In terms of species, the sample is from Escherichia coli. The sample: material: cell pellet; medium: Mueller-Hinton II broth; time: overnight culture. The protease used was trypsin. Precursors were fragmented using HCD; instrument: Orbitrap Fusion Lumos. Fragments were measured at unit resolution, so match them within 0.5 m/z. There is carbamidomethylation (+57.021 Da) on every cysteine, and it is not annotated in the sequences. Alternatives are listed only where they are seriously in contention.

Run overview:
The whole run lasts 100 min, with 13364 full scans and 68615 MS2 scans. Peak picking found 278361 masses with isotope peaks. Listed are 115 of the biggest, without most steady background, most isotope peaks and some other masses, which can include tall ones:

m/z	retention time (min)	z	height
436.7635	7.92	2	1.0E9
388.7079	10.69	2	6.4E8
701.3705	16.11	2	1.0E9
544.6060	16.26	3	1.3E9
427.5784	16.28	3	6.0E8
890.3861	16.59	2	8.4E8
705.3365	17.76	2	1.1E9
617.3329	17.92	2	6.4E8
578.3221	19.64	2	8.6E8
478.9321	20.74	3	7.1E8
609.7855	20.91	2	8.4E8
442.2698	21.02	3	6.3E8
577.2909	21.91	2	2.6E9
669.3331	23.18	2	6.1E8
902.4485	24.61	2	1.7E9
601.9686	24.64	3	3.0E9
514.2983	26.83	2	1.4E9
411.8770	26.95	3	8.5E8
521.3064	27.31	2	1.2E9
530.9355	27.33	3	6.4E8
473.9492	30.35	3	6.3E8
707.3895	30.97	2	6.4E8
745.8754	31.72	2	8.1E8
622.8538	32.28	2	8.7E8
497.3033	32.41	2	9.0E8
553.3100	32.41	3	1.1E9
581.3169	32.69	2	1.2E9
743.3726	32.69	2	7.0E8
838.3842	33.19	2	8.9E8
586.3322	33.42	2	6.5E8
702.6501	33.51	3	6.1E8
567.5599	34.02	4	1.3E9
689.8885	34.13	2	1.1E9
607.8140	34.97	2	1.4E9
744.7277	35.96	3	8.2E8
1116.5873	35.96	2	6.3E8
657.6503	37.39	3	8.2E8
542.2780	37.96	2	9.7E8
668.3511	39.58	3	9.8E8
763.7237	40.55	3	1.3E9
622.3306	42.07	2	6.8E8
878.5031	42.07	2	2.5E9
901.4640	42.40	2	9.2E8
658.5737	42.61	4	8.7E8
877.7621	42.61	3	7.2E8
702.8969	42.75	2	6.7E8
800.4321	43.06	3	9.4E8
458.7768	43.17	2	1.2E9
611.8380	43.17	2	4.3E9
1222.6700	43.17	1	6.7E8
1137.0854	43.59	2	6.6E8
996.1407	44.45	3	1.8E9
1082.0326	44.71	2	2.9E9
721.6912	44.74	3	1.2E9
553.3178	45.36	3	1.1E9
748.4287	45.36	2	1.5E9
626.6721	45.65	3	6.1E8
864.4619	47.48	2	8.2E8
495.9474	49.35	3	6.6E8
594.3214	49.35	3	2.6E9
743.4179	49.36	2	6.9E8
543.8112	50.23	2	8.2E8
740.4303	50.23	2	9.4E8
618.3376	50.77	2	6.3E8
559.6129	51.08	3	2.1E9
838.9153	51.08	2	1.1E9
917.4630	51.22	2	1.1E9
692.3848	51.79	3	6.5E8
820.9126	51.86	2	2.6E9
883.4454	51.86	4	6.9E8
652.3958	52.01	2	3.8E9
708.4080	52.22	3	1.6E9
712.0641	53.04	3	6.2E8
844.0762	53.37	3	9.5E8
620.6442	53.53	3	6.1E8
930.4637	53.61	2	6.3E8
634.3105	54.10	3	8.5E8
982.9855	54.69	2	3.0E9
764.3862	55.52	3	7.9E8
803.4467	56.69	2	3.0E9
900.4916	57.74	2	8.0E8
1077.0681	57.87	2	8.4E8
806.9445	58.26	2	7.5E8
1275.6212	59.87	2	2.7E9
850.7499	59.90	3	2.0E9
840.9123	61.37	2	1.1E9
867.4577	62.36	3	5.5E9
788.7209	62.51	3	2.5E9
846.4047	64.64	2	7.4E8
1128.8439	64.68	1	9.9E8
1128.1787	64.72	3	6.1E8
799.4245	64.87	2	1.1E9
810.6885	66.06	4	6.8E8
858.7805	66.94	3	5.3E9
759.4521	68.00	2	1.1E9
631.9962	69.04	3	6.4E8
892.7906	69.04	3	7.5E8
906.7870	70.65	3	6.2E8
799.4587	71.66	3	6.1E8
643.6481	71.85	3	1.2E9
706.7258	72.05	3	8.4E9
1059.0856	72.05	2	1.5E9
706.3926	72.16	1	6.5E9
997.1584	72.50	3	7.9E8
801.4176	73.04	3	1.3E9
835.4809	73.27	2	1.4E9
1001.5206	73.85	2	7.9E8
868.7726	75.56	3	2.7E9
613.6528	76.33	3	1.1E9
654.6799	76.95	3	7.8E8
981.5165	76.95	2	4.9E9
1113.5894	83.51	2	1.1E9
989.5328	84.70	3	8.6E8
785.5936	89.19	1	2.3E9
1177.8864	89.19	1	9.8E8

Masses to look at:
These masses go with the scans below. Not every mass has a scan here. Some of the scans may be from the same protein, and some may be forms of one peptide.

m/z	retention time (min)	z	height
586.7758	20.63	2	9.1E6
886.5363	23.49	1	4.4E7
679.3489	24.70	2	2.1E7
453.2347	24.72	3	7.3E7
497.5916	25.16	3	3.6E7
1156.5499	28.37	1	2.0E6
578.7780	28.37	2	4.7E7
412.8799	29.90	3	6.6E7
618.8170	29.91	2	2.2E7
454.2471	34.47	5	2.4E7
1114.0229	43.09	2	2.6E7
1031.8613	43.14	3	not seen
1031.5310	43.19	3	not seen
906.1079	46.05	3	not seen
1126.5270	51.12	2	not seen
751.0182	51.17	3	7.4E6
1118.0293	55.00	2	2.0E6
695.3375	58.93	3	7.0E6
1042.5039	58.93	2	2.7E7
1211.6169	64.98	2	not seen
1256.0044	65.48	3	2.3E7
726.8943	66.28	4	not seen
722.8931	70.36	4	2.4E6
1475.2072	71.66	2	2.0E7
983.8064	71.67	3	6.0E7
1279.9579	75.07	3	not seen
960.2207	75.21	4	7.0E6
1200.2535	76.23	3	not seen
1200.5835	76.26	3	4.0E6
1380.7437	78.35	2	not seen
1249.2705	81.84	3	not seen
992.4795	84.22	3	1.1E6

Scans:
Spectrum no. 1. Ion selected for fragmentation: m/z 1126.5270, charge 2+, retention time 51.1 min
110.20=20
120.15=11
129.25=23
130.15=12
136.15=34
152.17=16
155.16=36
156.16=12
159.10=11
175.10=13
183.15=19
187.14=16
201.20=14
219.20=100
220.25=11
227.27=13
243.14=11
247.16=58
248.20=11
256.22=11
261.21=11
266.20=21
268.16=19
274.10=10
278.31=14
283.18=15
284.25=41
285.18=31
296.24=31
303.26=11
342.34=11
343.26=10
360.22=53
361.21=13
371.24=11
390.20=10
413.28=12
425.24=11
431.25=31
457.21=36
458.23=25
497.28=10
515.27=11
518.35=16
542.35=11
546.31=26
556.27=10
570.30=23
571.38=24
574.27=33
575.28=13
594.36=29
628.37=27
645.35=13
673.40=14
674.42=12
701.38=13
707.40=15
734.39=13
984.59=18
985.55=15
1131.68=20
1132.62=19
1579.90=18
Interpretation: M(ox)VLSGEGSDEVFGGYLYFHK as its M+1 isotope
Confidence: 90%
Next best: n/a
From: Asparagine synthetase B [glutamine-hydrolyzing] (asnB, P22106)
Peaks accounted for: 284.25 is y_2, 431.25 is y_3, 594.36 is y_4, 707.40 is y_5, 984.59 is y_8, 1131.68 is y_9, 247.16 is b_2, 360.22 is b_3, 266.20 is y_2-H2O, 413.28 is y_3-H2O, 342.34 is b_3-H2O, 219.20 is a_2, 110.20 is imm. H, 120.15 is imm. F, 136.15 is imm. Y, 361.21 is b_3 isotope

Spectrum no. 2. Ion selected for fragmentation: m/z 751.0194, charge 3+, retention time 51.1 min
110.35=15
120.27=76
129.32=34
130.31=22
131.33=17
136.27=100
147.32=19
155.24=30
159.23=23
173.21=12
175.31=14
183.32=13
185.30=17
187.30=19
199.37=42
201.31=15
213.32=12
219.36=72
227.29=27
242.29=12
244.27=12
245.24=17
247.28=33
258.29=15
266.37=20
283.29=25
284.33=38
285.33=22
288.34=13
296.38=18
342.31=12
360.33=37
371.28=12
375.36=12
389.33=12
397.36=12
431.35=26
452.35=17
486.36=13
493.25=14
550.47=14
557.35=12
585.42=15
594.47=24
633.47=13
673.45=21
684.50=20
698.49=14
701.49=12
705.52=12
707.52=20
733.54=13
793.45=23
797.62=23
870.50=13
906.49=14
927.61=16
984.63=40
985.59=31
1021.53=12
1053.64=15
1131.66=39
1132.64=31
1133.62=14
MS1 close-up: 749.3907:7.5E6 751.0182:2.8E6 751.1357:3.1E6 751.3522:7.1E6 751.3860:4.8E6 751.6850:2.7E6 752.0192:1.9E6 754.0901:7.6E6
Interpretation: M(ox)VLSGEGSDEVFGGYLYFHK
Confidence: 99%
Next best: n/a
From: Asparagine synthetase B [glutamine-hydrolyzing] (asnB, P22106)
Peaks accounted for: 147.32 is y_1, 284.33 is y_2, 431.35 is y_3, 594.47 is y_4, 707.52 is y_5, 870.50 is y_6, 927.61 is y_7, 984.63 is y_8, 1131.66 is y_9, 247.28 is b_2, 360.33 is b_3, 633.47 is b_6, 1021.53 is b_10, 129.32 is y_1-H2O, 342.31 is b_3-H2O, 486.36 is b_5-H2O, 219.36 is a_2, 120.27 is imm. F, 136.27 is imm. Y, 985.59 is y_8 isotope, 1132.64 is y_9 isotope

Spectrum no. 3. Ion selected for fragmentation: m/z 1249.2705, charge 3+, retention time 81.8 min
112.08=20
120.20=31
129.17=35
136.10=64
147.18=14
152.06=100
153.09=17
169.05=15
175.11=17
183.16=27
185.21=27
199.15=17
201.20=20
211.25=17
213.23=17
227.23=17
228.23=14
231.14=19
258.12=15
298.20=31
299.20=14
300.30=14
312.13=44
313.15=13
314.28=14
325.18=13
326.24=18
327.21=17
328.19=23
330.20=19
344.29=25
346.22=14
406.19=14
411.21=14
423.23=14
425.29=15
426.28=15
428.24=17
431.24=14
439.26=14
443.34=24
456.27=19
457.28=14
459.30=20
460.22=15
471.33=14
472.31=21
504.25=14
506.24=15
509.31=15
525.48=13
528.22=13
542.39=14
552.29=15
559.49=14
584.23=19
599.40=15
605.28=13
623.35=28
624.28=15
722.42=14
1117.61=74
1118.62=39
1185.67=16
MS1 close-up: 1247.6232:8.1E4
Interpretation: EAYLYREIFEELFPLPSAAECVPGGPSVACSSAK as its M+1 isotope
Confidence: 60%
Next best: n/a
From: Asparagine synthetase B [glutamine-hydrolyzing] (asnB, P22106), if the peptide is right
Peaks accounted for: 147.18 is y_1, 552.29 is y_5, 623.35 is y_6, 312.13 is y_6++, 722.42 is y_7, 1117.61 is y_12, 559.49 is y_12++, 1185.67 is b_9, 129.17 is y_1-H2O, 605.28 is y_6-H2O, 183.16 is b_2-H2O, 346.22 is b_3-H2O, 459.30 is b_4-H2O, 201.20 is b_2 or y_2-NH3, 120.20 is imm. F, 136.10 is imm. Y, 1118.62 is y_12 isotope

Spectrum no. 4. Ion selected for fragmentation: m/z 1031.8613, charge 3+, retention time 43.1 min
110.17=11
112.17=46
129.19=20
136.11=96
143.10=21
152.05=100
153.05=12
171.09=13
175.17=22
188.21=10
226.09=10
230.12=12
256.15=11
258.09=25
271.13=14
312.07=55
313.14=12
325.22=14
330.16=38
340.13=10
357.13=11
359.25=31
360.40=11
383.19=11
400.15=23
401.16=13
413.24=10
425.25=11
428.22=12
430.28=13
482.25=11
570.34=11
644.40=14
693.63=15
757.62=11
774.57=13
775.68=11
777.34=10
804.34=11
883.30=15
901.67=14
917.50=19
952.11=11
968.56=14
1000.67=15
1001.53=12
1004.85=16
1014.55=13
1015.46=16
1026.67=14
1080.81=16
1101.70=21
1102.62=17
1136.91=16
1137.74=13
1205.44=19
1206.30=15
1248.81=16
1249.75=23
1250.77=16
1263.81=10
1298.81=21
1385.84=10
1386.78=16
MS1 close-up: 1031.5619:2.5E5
Interpretation: AAQEVANHLGTVHHEIHFTVQEGLDAIR as its M+1 isotope
Confidence: 35%
Next best: AAQEVANHLGTVHHEIHFTVQ(deam)EGLDAIR [10%]
Deamidation and a 13C precursor both add about 1 Da.
From: Asparagine synthetase B [glutamine-hydrolyzing] (asnB, P22106), if the peptide is right
Peaks accounted for under the best match: 175.17 is y_1, 359.25 is y_3, 644.40 is y_6, 1000.67 is y_9, 1101.70 is y_10, 1248.81 is y_11, 1385.84 is y_12, 693.63 is y_12++, 883.30 is y_15++, 1136.91 is y_20++, 1205.44 is y_21++, 143.10 is b_2, 271.13 is b_3, 136.11 is b_3++, 400.15 is b_4, 570.34 is b_6, 383.19 is b_4-NH3, 482.25 is b_5-NH3, 804.34 is b_8-NH3, 917.50 is b_9-NH3, 110.17 is imm. H, 360.40 is y_3 isotope, 1001.53 is y_9 isotope, 1102.62 is y_10 isotope

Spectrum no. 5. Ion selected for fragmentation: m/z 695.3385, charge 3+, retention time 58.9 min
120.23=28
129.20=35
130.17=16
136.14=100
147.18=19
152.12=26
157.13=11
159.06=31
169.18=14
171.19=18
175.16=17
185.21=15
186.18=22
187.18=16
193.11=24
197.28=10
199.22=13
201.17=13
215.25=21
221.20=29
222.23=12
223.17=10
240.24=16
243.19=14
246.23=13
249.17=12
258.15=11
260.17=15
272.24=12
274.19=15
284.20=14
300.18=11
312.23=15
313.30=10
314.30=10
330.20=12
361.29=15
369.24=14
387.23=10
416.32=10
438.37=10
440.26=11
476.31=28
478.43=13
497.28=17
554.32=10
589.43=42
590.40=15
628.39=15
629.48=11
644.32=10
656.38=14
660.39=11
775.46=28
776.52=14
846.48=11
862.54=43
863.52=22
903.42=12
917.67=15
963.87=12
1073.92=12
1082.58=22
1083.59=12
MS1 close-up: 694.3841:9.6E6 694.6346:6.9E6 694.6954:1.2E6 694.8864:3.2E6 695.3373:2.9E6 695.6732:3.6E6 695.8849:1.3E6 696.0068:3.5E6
Interpretation: (pyro)-QKEQFSDGVGYSWIDTLK
Confidence: 99%
Next best: n/a
From: Asparagine synthetase B [glutamine-hydrolyzing] (asnB, P22106)
Peaks accounted for: 147.18 is y_1, 260.17 is y_2, 361.29 is y_3, 476.31 is y_4, 589.43 is y_5, 775.46 is y_6, 862.54 is y_7, 1082.58 is y_9, 240.24 is b_2, 369.24 is b_3, 185.21 is b_3++, 497.28 is b_4, 249.17 is b_4++, 644.32 is b_5, 846.48 is b_7, 903.42 is b_8, 129.20 is y_1-H2O, 243.19 is y_2-NH3, 120.23 is imm. F, 136.14 is imm. Y, 159.06 is imm. W, 590.40 is y_5 isotope, 776.52 is y_6 isotope, 863.52 is y_7 isotope, 1083.59 is y_9 isotope

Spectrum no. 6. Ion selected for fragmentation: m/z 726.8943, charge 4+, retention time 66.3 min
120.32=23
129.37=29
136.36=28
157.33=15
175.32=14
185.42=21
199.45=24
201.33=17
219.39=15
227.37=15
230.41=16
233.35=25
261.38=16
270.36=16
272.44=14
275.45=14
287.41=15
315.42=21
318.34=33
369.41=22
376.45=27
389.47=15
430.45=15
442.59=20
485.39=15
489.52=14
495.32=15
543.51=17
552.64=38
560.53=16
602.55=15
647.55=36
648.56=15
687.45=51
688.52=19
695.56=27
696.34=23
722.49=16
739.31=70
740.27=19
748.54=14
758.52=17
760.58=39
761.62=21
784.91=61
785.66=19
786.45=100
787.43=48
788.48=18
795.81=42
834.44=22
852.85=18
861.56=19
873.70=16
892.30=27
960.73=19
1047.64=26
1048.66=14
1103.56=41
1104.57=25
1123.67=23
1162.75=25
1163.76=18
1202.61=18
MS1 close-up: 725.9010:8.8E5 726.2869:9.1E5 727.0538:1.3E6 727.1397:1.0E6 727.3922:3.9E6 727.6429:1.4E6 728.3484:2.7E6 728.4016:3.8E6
Interpretation: SHLM(ox)SDVPYGVLLSGGLDSSIISAITKK
Confidence: 99%
Next best: n/a
From: Asparagine synthetase B [glutamine-hydrolyzing] (asnB, P22106)
Peaks accounted for: 376.45 is y_3, 489.52 is y_4, 560.53 is y_5, 647.55 is y_6, 760.58 is y_7, 873.70 is y_8, 960.73 is y_9, 1047.64 is y_10, 1162.75 is y_11, 695.56 is y_14++, 739.31 is y_15++, 795.81 is y_16++, 485.39 is b_4, 687.45 is b_6, 786.45 is b_7, 1103.56 is b_10, 552.64 is b_10++, 1202.61 is b_11, 758.52 is b_14++, 722.49 is precursor-H2O++++, 648.56 is y_6 isotope, 688.52 is b_6 isotope, 761.62 is y_7 isotope, 787.43 is b_7 isotope, 1048.66 is y_10 isotope, 1104.57 is b_10 isotope, 1163.76 is y_11 isotope

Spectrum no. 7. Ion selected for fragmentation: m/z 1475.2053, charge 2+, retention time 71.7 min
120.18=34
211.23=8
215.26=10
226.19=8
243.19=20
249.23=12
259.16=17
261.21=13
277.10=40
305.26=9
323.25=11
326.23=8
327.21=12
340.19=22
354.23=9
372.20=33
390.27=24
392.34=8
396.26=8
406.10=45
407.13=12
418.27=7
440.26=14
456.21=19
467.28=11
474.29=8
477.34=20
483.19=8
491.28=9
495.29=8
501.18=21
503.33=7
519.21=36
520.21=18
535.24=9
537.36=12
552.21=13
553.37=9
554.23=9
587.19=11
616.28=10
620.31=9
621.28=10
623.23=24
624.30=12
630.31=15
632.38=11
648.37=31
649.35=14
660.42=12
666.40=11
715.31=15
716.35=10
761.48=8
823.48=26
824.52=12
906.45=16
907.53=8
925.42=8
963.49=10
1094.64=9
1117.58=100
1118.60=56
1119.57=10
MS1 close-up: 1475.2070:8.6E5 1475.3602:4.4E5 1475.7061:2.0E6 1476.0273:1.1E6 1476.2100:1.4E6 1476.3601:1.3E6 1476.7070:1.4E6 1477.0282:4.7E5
Interpretation: EIFEELFPLPSAAECVPGGPSVACSSAK
Confidence: 99%
Next best: n/a
From: Asparagine synthetase B [glutamine-hydrolyzing] (asnB, P22106)
Peaks accounted for: 305.26 is y_3, 392.34 is y_4, 552.21 is y_5, 623.23 is y_6, 906.45 is y_9, 963.49 is y_10, 1117.58 is y_12, 243.19 is b_2, 390.27 is b_3, 519.21 is b_4, 648.37 is b_5, 761.48 is b_6, 535.24 is y_5-NH3, 226.19 is b_2-NH3, 372.20 is b_3-H2O, 501.18 is b_4-H2O, 630.31 is b_5-H2O, 215.26 is a_2, 491.28 is a_4, 620.31 is a_5, 120.18 is imm. F, 624.30 is y_6 isotope, 649.35 is b_5 isotope, 907.53 is y_9 isotope

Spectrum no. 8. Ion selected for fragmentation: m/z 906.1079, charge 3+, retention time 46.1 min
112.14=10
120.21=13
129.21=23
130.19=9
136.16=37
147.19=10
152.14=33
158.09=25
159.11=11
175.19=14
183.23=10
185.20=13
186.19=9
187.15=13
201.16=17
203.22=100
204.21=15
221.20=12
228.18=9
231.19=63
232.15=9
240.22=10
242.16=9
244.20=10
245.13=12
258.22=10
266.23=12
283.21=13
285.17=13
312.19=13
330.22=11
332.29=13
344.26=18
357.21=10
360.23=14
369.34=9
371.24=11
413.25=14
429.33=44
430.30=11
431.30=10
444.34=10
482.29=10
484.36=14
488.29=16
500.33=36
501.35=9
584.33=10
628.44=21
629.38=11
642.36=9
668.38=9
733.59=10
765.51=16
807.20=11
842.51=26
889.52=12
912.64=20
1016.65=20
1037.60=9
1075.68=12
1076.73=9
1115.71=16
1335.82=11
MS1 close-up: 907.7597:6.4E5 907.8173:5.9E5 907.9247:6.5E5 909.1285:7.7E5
Interpretation: MVLSGEGSDEVFGGYLYFHKAPNAK
Confidence: 99%
Next best: n/a
From: Asparagine synthetase B [glutamine-hydrolyzing] (asnB, P22106)
Peaks accounted for: 147.19 is y_1, 332.29 is y_3, 429.33 is y_4, 500.33 is y_5, 628.44 is y_6, 765.51 is y_7, 912.64 is y_8, 1075.68 is y_9, 733.59 is y_13++, 807.20 is y_14++, 231.19 is b_2, 344.26 is b_3, 488.29 is b_5, 129.21 is y_1-H2O, 201.16 is y_2-NH3, 413.25 is b_4-H2O, 203.22 is a_2, 120.21 is imm. F, 136.16 is imm. Y, 430.30 is y_4 isotope, 501.35 is y_5 isotope, 1076.73 is y_9 isotope

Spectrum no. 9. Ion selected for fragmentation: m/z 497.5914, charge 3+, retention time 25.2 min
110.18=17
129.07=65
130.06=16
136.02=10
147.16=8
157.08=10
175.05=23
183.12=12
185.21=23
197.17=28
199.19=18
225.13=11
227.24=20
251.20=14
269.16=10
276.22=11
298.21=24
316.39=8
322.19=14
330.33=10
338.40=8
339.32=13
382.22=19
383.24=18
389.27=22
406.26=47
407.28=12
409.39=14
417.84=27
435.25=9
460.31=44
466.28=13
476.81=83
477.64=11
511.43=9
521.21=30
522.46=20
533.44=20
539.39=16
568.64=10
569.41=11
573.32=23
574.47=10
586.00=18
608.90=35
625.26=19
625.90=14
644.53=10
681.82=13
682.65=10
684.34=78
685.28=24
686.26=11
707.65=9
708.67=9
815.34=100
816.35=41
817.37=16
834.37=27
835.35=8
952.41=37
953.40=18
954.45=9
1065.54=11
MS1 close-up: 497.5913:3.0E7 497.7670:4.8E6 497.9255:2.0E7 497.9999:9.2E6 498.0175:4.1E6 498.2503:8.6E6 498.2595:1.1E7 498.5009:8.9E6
Interpretation: KLLALHMYDCAR
Confidence: 99%
Next best: n/a
From: Asparagine synthetase B [glutamine-hydrolyzing] (asnB, P22106)
Peaks accounted for: 175.05 is y_1, 406.26 is y_3, 521.21 is y_4, 684.34 is y_5, 815.34 is y_6, 952.41 is y_7, 476.81 is y_7++, 1065.54 is y_8, 533.44 is y_8++, 625.26 is y_10++, 681.82 is y_11++, 539.39 is b_5, 157.08 is y_1-H2O, 511.43 is a_5, 110.18 is imm. H, 136.02 is imm. Y, 407.28 is y_3 isotope, 685.28 is y_5 isotope, 816.35 is y_6 isotope, 953.40 is y_7 isotope

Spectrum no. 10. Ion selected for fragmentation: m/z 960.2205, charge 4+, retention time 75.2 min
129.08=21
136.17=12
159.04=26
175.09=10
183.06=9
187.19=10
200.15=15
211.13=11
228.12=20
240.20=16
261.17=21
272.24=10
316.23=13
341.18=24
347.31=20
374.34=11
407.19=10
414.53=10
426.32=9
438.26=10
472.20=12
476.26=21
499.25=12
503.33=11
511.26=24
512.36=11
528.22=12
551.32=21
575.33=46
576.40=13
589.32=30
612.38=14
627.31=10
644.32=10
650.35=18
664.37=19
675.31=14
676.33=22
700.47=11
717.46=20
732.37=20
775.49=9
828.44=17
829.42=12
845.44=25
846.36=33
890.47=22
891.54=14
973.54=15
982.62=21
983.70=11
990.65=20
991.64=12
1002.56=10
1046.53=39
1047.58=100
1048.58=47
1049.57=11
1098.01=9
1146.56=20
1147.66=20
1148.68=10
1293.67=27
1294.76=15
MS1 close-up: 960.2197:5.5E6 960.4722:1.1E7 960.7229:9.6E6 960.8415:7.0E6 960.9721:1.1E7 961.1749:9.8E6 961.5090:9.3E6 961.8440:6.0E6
Compared with scan 5, the neutral mass is about 1753.86 Da heavier. Recurring here: scan 5's b_2, b_5 and b_7.
Interpretation: (pyro)-QKEQFSDGVGYSWIDTLKEVAAQQVSDQQLETAR
Confidence: 90%
Next best: n/a
From: Asparagine synthetase B [glutamine-hydrolyzing] (asnB, P22106)
Peaks accounted for: 175.09 is y_1, 347.31 is y_3, 476.26 is y_4, 589.32 is y_5, 717.46 is y_6, 845.44 is y_7, 1047.58 is y_9, 1146.56 is y_10, 240.20 is b_2, 644.32 is b_5, 846.36 is b_7, 1002.56 is b_9, 1098.01 is b_19++, 228.12 is y_2-H2O, 627.31 is b_5-NH3, 341.18 is a_3, 828.44 is y_7-NH3 or b_7-H2O, 136.17 is imm. Y, 159.04 is imm. W, 1048.58 is y_9 isotope

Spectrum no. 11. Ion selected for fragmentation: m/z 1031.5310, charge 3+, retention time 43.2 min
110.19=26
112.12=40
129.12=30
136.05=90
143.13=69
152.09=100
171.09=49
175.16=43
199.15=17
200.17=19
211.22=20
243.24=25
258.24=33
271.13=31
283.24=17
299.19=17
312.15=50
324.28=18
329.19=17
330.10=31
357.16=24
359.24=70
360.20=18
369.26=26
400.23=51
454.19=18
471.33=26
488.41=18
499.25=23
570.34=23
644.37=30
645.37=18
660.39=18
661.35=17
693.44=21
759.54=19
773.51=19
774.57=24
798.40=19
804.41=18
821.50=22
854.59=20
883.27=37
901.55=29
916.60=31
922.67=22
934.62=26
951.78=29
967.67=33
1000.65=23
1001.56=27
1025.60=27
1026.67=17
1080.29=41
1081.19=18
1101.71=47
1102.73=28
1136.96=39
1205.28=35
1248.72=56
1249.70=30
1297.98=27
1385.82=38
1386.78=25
Interpretation: AAQEVANHLGTVHHEIHFTVQEGLDAIR
Confidence: 99%
Next best: n/a
From: Asparagine synthetase B [glutamine-hydrolyzing] (asnB, P22106)
Peaks accounted for: 175.16 is y_1, 359.24 is y_3, 644.37 is y_6, 773.51 is y_7, 901.55 is y_8, 1000.65 is y_9, 1101.71 is y_10, 1248.72 is y_11, 1385.82 is y_12, 693.44 is y_12++, 883.27 is y_15++, 951.78 is y_16++, 1080.29 is y_19++, 1136.96 is y_20++, 1205.28 is y_21++, 1297.98 is y_23++, 143.13 is b_2, 271.13 is b_3, 400.23 is b_4, 499.25 is b_5, 570.34 is b_6, 821.50 is b_8, 934.62 is b_9, 854.59 is b_16++, 804.41 is b_8-NH3, 243.24 is a_3, 471.33 is a_5, 1025.60 is precursor-H2O+++, 110.19 is imm. H, 360.20 is y_3 isotope, 1102.73 is y_10 isotope, 1249.70 is y_11 isotope, 1386.78 is y_12 isotope

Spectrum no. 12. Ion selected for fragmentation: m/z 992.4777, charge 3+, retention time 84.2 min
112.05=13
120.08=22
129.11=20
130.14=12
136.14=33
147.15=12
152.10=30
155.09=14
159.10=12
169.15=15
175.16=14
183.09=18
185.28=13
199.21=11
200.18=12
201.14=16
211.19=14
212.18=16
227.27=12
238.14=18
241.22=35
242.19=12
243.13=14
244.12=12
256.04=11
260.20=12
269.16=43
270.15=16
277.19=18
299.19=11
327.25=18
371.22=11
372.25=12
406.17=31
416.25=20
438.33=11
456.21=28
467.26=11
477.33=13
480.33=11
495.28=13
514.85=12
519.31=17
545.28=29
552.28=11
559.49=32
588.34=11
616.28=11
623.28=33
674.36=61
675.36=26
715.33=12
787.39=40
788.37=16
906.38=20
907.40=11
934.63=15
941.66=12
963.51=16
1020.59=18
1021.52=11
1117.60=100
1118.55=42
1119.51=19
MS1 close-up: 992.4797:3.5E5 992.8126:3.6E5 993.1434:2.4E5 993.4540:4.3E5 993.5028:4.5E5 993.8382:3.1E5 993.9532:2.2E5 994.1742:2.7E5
Against scan 7, the neutral mass is about 26.02 Da heavier. Recurring here: scan 7's y_5, y_6, y_9, y_10 and y_12. Shifted by that mass: that scan's b_2 to 269.16, b_3 to 416.25, b_4 to 545.28, b_5 to 674.36, b_6 to 787.39.
Interpretation: (+26)-EIFEELFPLPSAAECVPGGPSVACSSAK
Confidence: 90%
Next best: n/a
From: Asparagine synthetase B [glutamine-hydrolyzing] (asnB, P22106)
Peaks accounted for: 147.15 is y_1, 552.28 is y_5, 623.28 is y_6, 906.38 is y_9, 963.51 is y_10, 1020.59 is y_11, 1117.60 is y_12, 559.49 is y_12++, 269.16 is b_2, 416.25 is b_3, 545.28 is b_4, 674.36 is b_5, 787.39 is b_6, 129.11 is y_1-H2O, 200.18 is y_2-H2O, 201.14 is y_2-NH3, 241.22 is a_2, 120.08 is imm. F, 675.36 is b_5 isotope, 788.37 is b_6 isotope, 907.40 is y_9 isotope, 1118.55 is y_12 isotope

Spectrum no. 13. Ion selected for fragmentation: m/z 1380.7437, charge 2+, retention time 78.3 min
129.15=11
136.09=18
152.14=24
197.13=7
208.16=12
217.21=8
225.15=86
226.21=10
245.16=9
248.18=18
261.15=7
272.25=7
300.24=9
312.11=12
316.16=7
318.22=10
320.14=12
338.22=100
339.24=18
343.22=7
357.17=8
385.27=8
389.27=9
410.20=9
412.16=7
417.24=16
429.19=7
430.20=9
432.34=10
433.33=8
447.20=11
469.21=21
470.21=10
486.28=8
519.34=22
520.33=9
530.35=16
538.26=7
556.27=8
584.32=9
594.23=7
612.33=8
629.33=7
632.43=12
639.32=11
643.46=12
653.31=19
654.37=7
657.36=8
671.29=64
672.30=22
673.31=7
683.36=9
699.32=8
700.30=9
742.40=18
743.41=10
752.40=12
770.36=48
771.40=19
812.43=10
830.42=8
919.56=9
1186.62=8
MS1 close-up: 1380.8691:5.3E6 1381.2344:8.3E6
Interpretation: SHLMSDVPYGVLLSGGLDSSIISAITK
Confidence: 90%
Next best: n/a
From: Asparagine synthetase B [glutamine-hydrolyzing] (asnB, P22106)
Peaks accounted for: 248.18 is y_2, 432.34 is y_4, 519.34 is y_5, 632.43 is y_6, 919.56 is y_9, 225.15 is b_2, 338.22 is b_3, 469.21 is b_4, 556.27 is b_5, 671.29 is b_6, 770.36 is b_7, 1186.62 is b_11, 129.15 is y_1-H2O, 343.22 is y_3-H2O, 320.14 is b_3-H2O, 538.26 is b_5-H2O, 653.31 is b_6-H2O, 752.40 is b_7-H2O, 197.13 is a_2, 742.40 is a_7, 136.09 is imm. Y, 520.33 is y_5 isotope, 654.37 is b_6-H2O isotope, 672.30 is b_6 isotope, 771.40 is b_7 isotope

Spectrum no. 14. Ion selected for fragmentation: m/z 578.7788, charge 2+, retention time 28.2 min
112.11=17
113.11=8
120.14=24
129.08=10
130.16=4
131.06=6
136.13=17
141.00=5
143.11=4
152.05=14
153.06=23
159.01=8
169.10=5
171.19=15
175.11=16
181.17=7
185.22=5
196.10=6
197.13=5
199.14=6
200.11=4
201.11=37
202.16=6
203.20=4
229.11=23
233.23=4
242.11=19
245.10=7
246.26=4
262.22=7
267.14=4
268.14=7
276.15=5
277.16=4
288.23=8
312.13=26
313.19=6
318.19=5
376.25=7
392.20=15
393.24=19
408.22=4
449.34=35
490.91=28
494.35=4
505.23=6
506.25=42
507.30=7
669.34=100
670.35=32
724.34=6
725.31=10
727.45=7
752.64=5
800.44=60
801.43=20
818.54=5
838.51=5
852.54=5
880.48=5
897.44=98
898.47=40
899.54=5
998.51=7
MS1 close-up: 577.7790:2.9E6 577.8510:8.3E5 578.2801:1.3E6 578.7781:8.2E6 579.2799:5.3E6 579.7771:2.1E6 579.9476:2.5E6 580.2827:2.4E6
Interpretation: ASTPMYLMSR
Confidence: 99%
Next best: n/a
From: Asparagine synthetase B [glutamine-hydrolyzing] (asnB, P22106)
Peaks accounted for: 175.11 is y_1, 262.22 is y_2, 393.24 is y_3, 506.25 is y_4, 669.34 is y_5, 800.44 is y_6, 897.44 is y_7, 449.34 is y_7++, 998.51 is y_8, 159.01 is b_2, 245.10 is y_2-NH3, 376.25 is y_3-NH3, 880.48 is y_7-NH3, 490.91 is y_8-H2O++, 141.00 is b_2-H2O, 242.11 is b_3-H2O, 131.06 is a_2, 136.13 is imm. Y, 507.30 is y_4 isotope, 670.35 is y_5 isotope, 801.43 is y_6 isotope, 898.47 is y_7 isotope

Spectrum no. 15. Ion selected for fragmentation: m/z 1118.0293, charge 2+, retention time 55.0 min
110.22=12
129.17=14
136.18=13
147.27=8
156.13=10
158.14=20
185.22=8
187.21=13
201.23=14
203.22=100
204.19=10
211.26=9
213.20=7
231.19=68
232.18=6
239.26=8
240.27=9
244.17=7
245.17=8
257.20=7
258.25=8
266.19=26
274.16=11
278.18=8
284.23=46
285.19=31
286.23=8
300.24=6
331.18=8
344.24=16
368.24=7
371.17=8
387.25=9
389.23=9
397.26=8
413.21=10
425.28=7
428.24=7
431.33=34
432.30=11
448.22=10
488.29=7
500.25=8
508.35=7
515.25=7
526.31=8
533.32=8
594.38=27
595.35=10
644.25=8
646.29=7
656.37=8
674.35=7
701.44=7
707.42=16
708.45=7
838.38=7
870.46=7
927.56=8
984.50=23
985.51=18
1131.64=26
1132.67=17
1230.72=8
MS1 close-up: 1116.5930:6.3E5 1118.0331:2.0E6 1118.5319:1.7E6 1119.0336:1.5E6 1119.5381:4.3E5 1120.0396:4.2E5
Relative to scan 2, the neutral mass is about 15.99 Da lighter. The peaks in common include scan 2's y_1, y_2, y_4, y_5, y_6, y_7, y_8 and y_9. Shifted by that mass: scan 2's b_2 to 231.19, b_3 to 344.24.
Interpretation: MVLSGEGSDEVFGGYLYFHK
Confidence: 99%
Next best: n/a
From: Asparagine synthetase B [glutamine-hydrolyzing] (asnB, P22106)
Peaks accounted for: 147.27 is y_1, 284.23 is y_2, 594.38 is y_4, 707.42 is y_5, 870.46 is y_6, 927.56 is y_7, 984.50 is y_8, 1131.64 is y_9, 1230.72 is y_10, 231.19 is b_2, 344.24 is b_3, 488.29 is b_5, 674.35 is b_7, 129.17 is y_1-H2O, 266.19 is y_2-H2O, 213.20 is b_2-H2O, 656.37 is b_7-H2O, 203.22 is a_2, 646.29 is a_7, 413.21 is b_4-H2O or y_3-H2O, 431.33 is y_3 or b_4, 110.22 is imm. H, 136.18 is imm. Y, 595.35 is y_4 isotope, 708.45 is y_5 isotope, 985.51 is y_8 isotope, 1132.67 is y_9 isotope

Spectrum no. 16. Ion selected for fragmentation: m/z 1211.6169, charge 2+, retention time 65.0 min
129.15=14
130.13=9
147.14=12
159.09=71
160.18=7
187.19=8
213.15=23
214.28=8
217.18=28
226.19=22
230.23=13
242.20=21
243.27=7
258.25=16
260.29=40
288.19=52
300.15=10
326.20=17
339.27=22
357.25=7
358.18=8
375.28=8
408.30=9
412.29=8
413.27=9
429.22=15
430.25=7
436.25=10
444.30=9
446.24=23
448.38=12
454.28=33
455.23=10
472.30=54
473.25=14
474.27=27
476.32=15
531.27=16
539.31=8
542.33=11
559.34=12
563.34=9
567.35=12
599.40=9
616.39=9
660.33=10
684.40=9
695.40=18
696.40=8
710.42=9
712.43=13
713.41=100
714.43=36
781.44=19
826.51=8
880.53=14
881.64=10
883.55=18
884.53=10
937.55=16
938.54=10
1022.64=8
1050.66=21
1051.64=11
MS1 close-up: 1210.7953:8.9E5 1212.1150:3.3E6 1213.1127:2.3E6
Interpretation: SEAWWPQLHSFAVGLPGSPDLK
Confidence: 99%
Next best: n/a
From: Asparagine synthetase B [glutamine-hydrolyzing] (asnB, P22106)
Peaks accounted for: 147.14 is y_1, 260.29 is y_2, 375.28 is y_3, 472.30 is y_4, 559.34 is y_5, 616.39 is y_6, 713.41 is y_7, 826.51 is y_8, 883.55 is y_9, 217.18 is b_2, 288.19 is b_3, 474.27 is b_4, 660.33 is b_5, 129.15 is y_1-H2O, 242.20 is y_2-H2O, 357.25 is y_3-H2O, 358.18 is y_3-NH3, 542.33 is y_5-NH3, 599.40 is y_6-NH3, 695.40 is y_7-H2O, 446.24 is a_4, 159.09 is imm. W, 473.25 is y_4 isotope, 714.43 is y_7 isotope, 884.53 is y_9 isotope

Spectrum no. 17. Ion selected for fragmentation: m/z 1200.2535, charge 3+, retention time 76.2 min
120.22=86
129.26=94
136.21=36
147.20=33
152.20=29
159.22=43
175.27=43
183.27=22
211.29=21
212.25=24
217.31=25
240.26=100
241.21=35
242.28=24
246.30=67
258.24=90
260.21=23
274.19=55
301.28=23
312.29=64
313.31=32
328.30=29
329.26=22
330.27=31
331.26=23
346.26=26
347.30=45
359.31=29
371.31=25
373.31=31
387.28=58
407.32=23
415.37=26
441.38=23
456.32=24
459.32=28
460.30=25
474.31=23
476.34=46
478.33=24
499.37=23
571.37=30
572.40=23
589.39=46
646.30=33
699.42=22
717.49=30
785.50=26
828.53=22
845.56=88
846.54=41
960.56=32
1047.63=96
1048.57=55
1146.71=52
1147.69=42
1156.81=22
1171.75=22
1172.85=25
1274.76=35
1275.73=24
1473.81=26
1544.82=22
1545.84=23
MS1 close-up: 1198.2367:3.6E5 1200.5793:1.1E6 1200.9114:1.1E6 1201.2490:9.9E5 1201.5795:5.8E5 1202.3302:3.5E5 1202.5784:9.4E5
Against scan 10, this peptide measures about 239.11 Da lighter. Shared peaks include that scan's y_1, y_3, y_4, y_5, y_6, y_7, y_9 and y_10.
Interpretation: EQFSDGVGYSWIDTLKEVAAQQVSDQQLETAR
Confidence: 90%
Next best: n/a
From: Asparagine synthetase B [glutamine-hydrolyzing] (asnB, P22106)
Peaks accounted for: 175.27 is y_1, 246.30 is y_2, 347.30 is y_3, 476.34 is y_4, 589.39 is y_5, 717.49 is y_6, 359.31 is y_6++, 845.56 is y_7, 960.56 is y_8, 1047.63 is y_9, 1146.71 is y_10, 1274.76 is y_11, 1473.81 is y_13, 1544.82 is y_14, 258.24 is b_2, 330.27 is y_3-NH3, 459.32 is y_4-NH3, 571.37 is y_5-H2O, 699.42 is y_6-H2O, 828.53 is y_7-NH3, 240.26 is b_2-H2O, 387.28 is b_3-H2O, 474.31 is b_4-H2O, 120.22 is imm. F, 136.21 is imm. Y, 159.22 is imm. W, 846.54 is y_7 isotope, 1048.57 is y_9 isotope, 1147.69 is y_10 isotope, 1275.73 is y_11 isotope

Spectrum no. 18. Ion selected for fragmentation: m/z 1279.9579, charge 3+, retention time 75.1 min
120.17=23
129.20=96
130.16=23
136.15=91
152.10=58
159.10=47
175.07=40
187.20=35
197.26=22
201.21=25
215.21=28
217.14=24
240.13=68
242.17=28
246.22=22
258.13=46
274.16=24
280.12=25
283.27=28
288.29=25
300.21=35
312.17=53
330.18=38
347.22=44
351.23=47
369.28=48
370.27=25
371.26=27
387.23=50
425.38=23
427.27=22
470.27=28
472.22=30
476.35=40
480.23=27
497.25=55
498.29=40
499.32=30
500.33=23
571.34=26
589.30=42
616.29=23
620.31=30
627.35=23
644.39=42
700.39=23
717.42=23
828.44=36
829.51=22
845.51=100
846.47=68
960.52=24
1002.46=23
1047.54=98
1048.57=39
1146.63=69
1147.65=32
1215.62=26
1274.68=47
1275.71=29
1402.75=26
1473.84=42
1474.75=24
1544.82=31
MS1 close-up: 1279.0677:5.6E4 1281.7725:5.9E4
The same neutral mass as scan 10, at another charge and at about the same time. Recurring here: scan 10's y_1, y_3, y_4, y_5, y_6, y_7, y_9 and y_10.
Interpretation: (pyro)-QKEQFSDGVGYSWIDTLKEVAAQQVSDQQLETAR
Confidence: 99%
Next best: n/a
From: Asparagine synthetase B [glutamine-hydrolyzing] (asnB, P22106)
Peaks accounted for: 175.07 is y_1, 246.22 is y_2, 347.22 is y_3, 476.35 is y_4, 589.30 is y_5, 717.42 is y_6, 845.51 is y_7, 960.52 is y_8, 1047.54 is y_9, 1146.63 is y_10, 1274.68 is y_11, 1402.75 is y_12, 1473.84 is y_13, 1544.82 is y_14, 240.13 is b_2, 369.28 is b_3, 497.25 is b_4, 644.39 is b_5, 1002.46 is b_9, 571.34 is y_5-H2O, 700.39 is y_6-NH3, 351.23 is b_3-H2O, 480.23 is b_4-NH3, 627.35 is b_5-NH3, 616.29 is a_5, 828.44 is b_7-H2O or y_7-NH3, 120.17 is imm. F, 136.15 is imm. Y, 159.10 is imm. W, 1048.57 is y_9 isotope, 1275.71 is y_11 isotope, 1474.75 is y_13 isotope

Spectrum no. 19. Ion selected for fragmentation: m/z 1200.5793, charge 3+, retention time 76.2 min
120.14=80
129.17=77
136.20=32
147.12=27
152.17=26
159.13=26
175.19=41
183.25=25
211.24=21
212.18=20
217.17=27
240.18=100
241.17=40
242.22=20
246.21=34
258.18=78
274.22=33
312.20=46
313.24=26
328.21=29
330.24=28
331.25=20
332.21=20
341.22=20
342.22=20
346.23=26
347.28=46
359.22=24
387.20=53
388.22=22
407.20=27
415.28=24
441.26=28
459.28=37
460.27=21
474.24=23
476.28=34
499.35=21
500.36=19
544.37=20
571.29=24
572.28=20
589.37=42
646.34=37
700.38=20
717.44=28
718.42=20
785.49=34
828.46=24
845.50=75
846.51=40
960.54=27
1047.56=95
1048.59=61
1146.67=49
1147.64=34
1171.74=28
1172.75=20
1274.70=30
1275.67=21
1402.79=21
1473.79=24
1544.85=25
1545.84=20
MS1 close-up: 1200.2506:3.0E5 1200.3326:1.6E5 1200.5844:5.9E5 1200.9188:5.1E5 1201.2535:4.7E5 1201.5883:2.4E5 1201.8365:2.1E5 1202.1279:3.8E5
Interpretation: EQFSDGVGYSWIDTLKEVAAQQVSDQQLETAR as its M+1 isotope
Confidence: 80%
Next best: n/a
From: Asparagine synthetase B [glutamine-hydrolyzing] (asnB, P22106), if the peptide is right
Peaks accounted for: 175.19 is y_1, 246.21 is y_2, 347.28 is y_3, 476.28 is y_4, 589.37 is y_5, 717.44 is y_6, 359.22 is y_6++, 845.50 is y_7, 960.54 is y_8, 1047.56 is y_9, 1146.67 is y_10, 1274.70 is y_11, 1402.79 is y_12, 1473.79 is y_13, 1544.85 is y_14, 258.18 is b_2, 330.24 is y_3-NH3, 459.28 is y_4-NH3, 571.29 is y_5-H2O, 700.38 is y_6-NH3, 828.46 is y_7-NH3, 240.18 is b_2-H2O, 387.20 is b_3-H2O, 474.24 is b_4-H2O, 646.34 is b_6-H2O, 120.14 is imm. F, 136.20 is imm. Y, 159.13 is imm. W, 846.51 is y_7 isotope, 1048.59 is y_9 isotope, 1147.64 is y_10 isotope, 1275.67 is y_11 isotope, 1545.84 is y_14 isotope

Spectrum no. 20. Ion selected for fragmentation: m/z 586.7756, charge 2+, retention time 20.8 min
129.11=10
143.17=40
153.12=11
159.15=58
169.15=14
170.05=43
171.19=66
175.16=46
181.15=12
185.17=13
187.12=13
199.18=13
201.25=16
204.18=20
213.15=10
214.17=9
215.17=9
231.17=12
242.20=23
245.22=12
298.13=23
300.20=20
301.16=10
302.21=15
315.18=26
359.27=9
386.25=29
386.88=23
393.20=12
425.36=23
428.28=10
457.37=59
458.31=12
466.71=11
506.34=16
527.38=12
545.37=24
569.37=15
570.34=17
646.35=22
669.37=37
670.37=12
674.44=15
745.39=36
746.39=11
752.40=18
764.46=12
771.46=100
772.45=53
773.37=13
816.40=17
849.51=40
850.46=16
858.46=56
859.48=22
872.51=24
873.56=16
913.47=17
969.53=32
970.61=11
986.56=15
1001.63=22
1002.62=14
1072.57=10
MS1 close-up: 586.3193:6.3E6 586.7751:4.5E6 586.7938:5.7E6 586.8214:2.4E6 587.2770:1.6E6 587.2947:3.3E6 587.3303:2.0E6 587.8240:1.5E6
Against scan 14, the neutral mass is about 15.99 Da heavier. Recurring here: scan 14's b_2, y_1, y_3, y_4 and y_5. Shifted by that mass, divided by the ion's charge: that scan's y_6 to 816.40, y_7 to 913.47, y_7++ to 457.37.
Interpretation: ASTPM(ox)YLMSR
Confidence: 99%
Next best: n/a
From: Asparagine synthetase B [glutamine-hydrolyzing] (asnB, P22106)
Peaks accounted for: 175.16 is y_1, 393.20 is y_3, 506.34 is y_4, 669.37 is y_5, 816.40 is y_6, 913.47 is y_7, 457.37 is y_7++, 159.15 is b_2, 242.20 is b_3-H2O, 670.37 is y_5 isotope

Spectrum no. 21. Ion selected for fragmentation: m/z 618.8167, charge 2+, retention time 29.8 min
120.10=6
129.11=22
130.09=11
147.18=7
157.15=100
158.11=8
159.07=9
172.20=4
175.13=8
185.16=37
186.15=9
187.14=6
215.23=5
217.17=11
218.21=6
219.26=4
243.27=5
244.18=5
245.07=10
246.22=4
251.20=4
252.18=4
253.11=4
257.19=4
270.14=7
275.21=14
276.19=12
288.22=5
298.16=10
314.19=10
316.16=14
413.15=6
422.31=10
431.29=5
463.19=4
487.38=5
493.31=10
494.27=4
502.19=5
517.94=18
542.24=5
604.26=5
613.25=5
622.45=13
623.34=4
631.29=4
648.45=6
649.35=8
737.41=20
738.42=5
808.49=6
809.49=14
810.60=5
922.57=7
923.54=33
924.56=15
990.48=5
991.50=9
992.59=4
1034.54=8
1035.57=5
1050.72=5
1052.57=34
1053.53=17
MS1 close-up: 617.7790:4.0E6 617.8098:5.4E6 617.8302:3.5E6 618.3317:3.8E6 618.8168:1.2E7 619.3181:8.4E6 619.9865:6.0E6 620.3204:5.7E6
Interpretation: AIEWDEAFKK
Confidence: 99%
Next best: n/a
From: Asparagine synthetase B [glutamine-hydrolyzing] (asnB, P22106)
Peaks accounted for: 147.18 is y_1, 275.21 is y_2, 422.31 is y_3, 493.31 is y_4, 622.45 is y_5, 737.41 is y_6, 923.54 is y_7, 1052.57 is y_8, 185.16 is b_2, 314.19 is b_3, 129.11 is y_1-H2O, 257.19 is y_2-H2O, 1034.54 is y_8-H2O, 517.94 is y_8-H2O++, 157.15 is a_2, 120.10 is imm. F, 159.07 is imm. W, 494.27 is y_4 isotope, 623.34 is y_5 isotope, 738.42 is y_6 isotope, 924.56 is y_7 isotope, 1053.53 is y_8 isotope

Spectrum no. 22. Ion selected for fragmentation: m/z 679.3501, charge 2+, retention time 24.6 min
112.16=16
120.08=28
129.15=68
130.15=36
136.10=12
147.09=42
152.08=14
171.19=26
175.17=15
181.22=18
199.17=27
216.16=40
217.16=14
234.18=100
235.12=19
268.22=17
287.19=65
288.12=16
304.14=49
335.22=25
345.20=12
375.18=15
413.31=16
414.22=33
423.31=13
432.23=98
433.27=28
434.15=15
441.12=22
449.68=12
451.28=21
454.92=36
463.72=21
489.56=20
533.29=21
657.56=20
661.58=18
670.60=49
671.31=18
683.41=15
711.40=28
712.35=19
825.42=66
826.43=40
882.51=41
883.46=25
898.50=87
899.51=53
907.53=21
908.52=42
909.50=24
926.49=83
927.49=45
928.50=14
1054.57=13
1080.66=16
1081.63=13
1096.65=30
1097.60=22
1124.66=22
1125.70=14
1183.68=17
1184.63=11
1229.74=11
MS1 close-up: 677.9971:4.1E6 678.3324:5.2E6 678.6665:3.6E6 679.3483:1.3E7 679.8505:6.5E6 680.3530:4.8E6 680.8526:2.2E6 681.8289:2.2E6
Interpretation: FRFPYNTPTSK
Confidence: 99%
Next best: n/a
From: Asparagine synthetase B [glutamine-hydrolyzing] (asnB, P22106)
Peaks accounted for: 147.09 is y_1, 234.18 is y_2, 335.22 is y_3, 432.23 is y_4, 533.29 is y_5, 907.53 is y_8, 1054.57 is y_9, 304.14 is b_2, 451.28 is b_3, 711.40 is b_5, 825.42 is b_6, 413.31 is b_6++, 926.49 is b_7, 463.72 is b_7++, 1124.66 is b_9, 129.15 is y_1-H2O, 216.16 is y_2-H2O, 414.22 is y_4-H2O, 287.19 is b_2-NH3, 908.52 is b_7-H2O, 423.31 is a_3, 683.41 is a_5, 670.60 is precursor-H2O++, 136.10 is imm. Y, 826.43 is b_6 isotope, 909.50 is b_7-H2O isotope, 927.49 is b_7 isotope, 1125.70 is b_9 isotope

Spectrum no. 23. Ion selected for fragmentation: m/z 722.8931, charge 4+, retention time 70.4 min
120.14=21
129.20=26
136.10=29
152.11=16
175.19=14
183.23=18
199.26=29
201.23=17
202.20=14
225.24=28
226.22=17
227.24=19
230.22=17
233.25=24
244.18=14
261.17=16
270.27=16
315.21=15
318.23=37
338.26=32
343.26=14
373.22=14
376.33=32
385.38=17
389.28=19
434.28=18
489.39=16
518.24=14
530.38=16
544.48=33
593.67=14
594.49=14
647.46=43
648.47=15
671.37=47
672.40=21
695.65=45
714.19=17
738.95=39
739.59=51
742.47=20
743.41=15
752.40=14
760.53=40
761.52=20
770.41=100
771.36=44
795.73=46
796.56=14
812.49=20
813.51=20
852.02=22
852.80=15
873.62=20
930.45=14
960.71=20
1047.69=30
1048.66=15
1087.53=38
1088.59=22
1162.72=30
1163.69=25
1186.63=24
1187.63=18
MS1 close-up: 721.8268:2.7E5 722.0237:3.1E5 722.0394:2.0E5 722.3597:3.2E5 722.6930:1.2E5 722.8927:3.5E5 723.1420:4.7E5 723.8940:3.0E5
Against scan 6, the neutral mass is about 16.00 Da lighter. Shared peaks include scan 6's y_7, y_8, y_9, y_10, y_11, y_14++, y_15++ and y_16++. Shifted by that mass, divided by the ion's charge: that scan's b_6 to 671.37, b_7 to 770.41, b_10 to 1087.53, b_10++ to 544.48, b_11 to 1186.63.
Interpretation: SHLMSDVPYGVLLSGGLDSSIISAITKK
Confidence: 99%
Next best: n/a
From: Asparagine synthetase B [glutamine-hydrolyzing] (asnB, P22106)
Peaks accounted for: 376.33 is y_3, 489.39 is y_4, 647.46 is y_6, 760.53 is y_7, 873.62 is y_8, 960.71 is y_9, 1047.69 is y_10, 1162.72 is y_11, 695.65 is y_14++, 738.95 is y_15++, 795.73 is y_16++, 852.02 is y_17++, 930.45 is y_19++, 225.24 is b_2, 338.26 is b_3, 671.37 is b_6, 770.41 is b_7, 434.28 is b_8++, 1087.53 is b_10, 544.48 is b_10++, 1186.63 is b_11, 129.20 is y_1-H2O, 752.40 is b_7-H2O, 136.10 is imm. Y, 648.47 is y_6 isotope, 672.40 is b_6 isotope, 761.52 is y_7 isotope, 771.36 is b_7 isotope, 1048.66 is y_10 isotope, 1088.59 is b_10 isotope, 1163.69 is y_11 isotope, 1187.63 is b_11 isotope

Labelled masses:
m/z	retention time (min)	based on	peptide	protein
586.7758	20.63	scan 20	ASTPM(ox)YLMSR	asnB
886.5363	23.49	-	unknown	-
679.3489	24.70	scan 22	FRFPYNTPTSK	asnB
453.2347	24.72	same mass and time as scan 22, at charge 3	FRFPYNTPTSK	asnB
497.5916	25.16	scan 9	KLLALHMYDCAR	asnB
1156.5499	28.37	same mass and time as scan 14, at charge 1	ASTPMYLMSR	asnB
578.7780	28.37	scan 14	ASTPMYLMSR	asnB
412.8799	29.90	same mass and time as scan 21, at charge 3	AIEWDEAFKK	asnB
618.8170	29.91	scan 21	AIEWDEAFKK	asnB
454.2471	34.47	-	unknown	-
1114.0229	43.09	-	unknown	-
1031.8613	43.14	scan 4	AAQEVANHLGTVHHEIHFTVQEGLDAIR as its M+1 isotope (only a guess)	asnB, if the peptide is right
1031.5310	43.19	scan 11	AAQEVANHLGTVHHEIHFTVQEGLDAIR	asnB
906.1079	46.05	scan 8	MVLSGEGSDEVFGGYLYFHKAPNAK	asnB
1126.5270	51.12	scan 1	M(ox)VLSGEGSDEVFGGYLYFHK as its M+1 isotope	asnB
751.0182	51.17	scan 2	M(ox)VLSGEGSDEVFGGYLYFHK	asnB
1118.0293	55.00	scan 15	MVLSGEGSDEVFGGYLYFHK	asnB
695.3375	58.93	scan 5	(pyro)-QKEQFSDGVGYSWIDTLK	asnB
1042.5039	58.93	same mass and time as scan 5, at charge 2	(pyro)-QKEQFSDGVGYSWIDTLK	asnB
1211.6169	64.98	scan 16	SEAWWPQLHSFAVGLPGSPDLK	asnB
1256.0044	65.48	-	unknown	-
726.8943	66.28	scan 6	SHLM(ox)SDVPYGVLLSGGLDSSIISAITKK	asnB
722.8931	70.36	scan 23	SHLMSDVPYGVLLSGGLDSSIISAITKK	asnB
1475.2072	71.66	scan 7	EIFEELFPLPSAAECVPGGPSVACSSAK	asnB
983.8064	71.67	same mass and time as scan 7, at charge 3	EIFEELFPLPSAAECVPGGPSVACSSAK	asnB
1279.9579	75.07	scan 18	(pyro)-QKEQFSDGVGYSWIDTLKEVAAQQVSDQQLETAR	asnB
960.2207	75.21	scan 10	(pyro)-QKEQFSDGVGYSWIDTLKEVAAQQVSDQQLETAR	asnB
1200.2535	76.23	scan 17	EQFSDGVGYSWIDTLKEVAAQQVSDQQLETAR	asnB
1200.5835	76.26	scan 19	EQFSDGVGYSWIDTLKEVAAQQVSDQQLETAR as its M+1 isotope (uncertain)	asnB, if the peptide is right
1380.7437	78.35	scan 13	SHLMSDVPYGVLLSGGLDSSIISAITK	asnB
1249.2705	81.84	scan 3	EAYLYREIFEELFPLPSAAECVPGGPSVACSSAK as its M+1 isotope (uncertain)	asnB, if the peptide is right
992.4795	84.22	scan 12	(+26)-EIFEELFPLPSAAECVPGGPSVACSSAK	asnB

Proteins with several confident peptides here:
- Scans 1, 2, 5, 6, 7, 8, 9, 10, 11, 12, 13, 14, 15, 16, 17, 18, 20, 21, 22 and 23: 14 peptides of Asparagine synthetase B [glutamine-hydrolyzing] (asnB, P22106). These scans cover residues 222-249, 261-310, 326-335, 344-368, 377-388, 449-493 and 500-537 of its 554 residues. Scans 3, 4 and 19 may belong here too.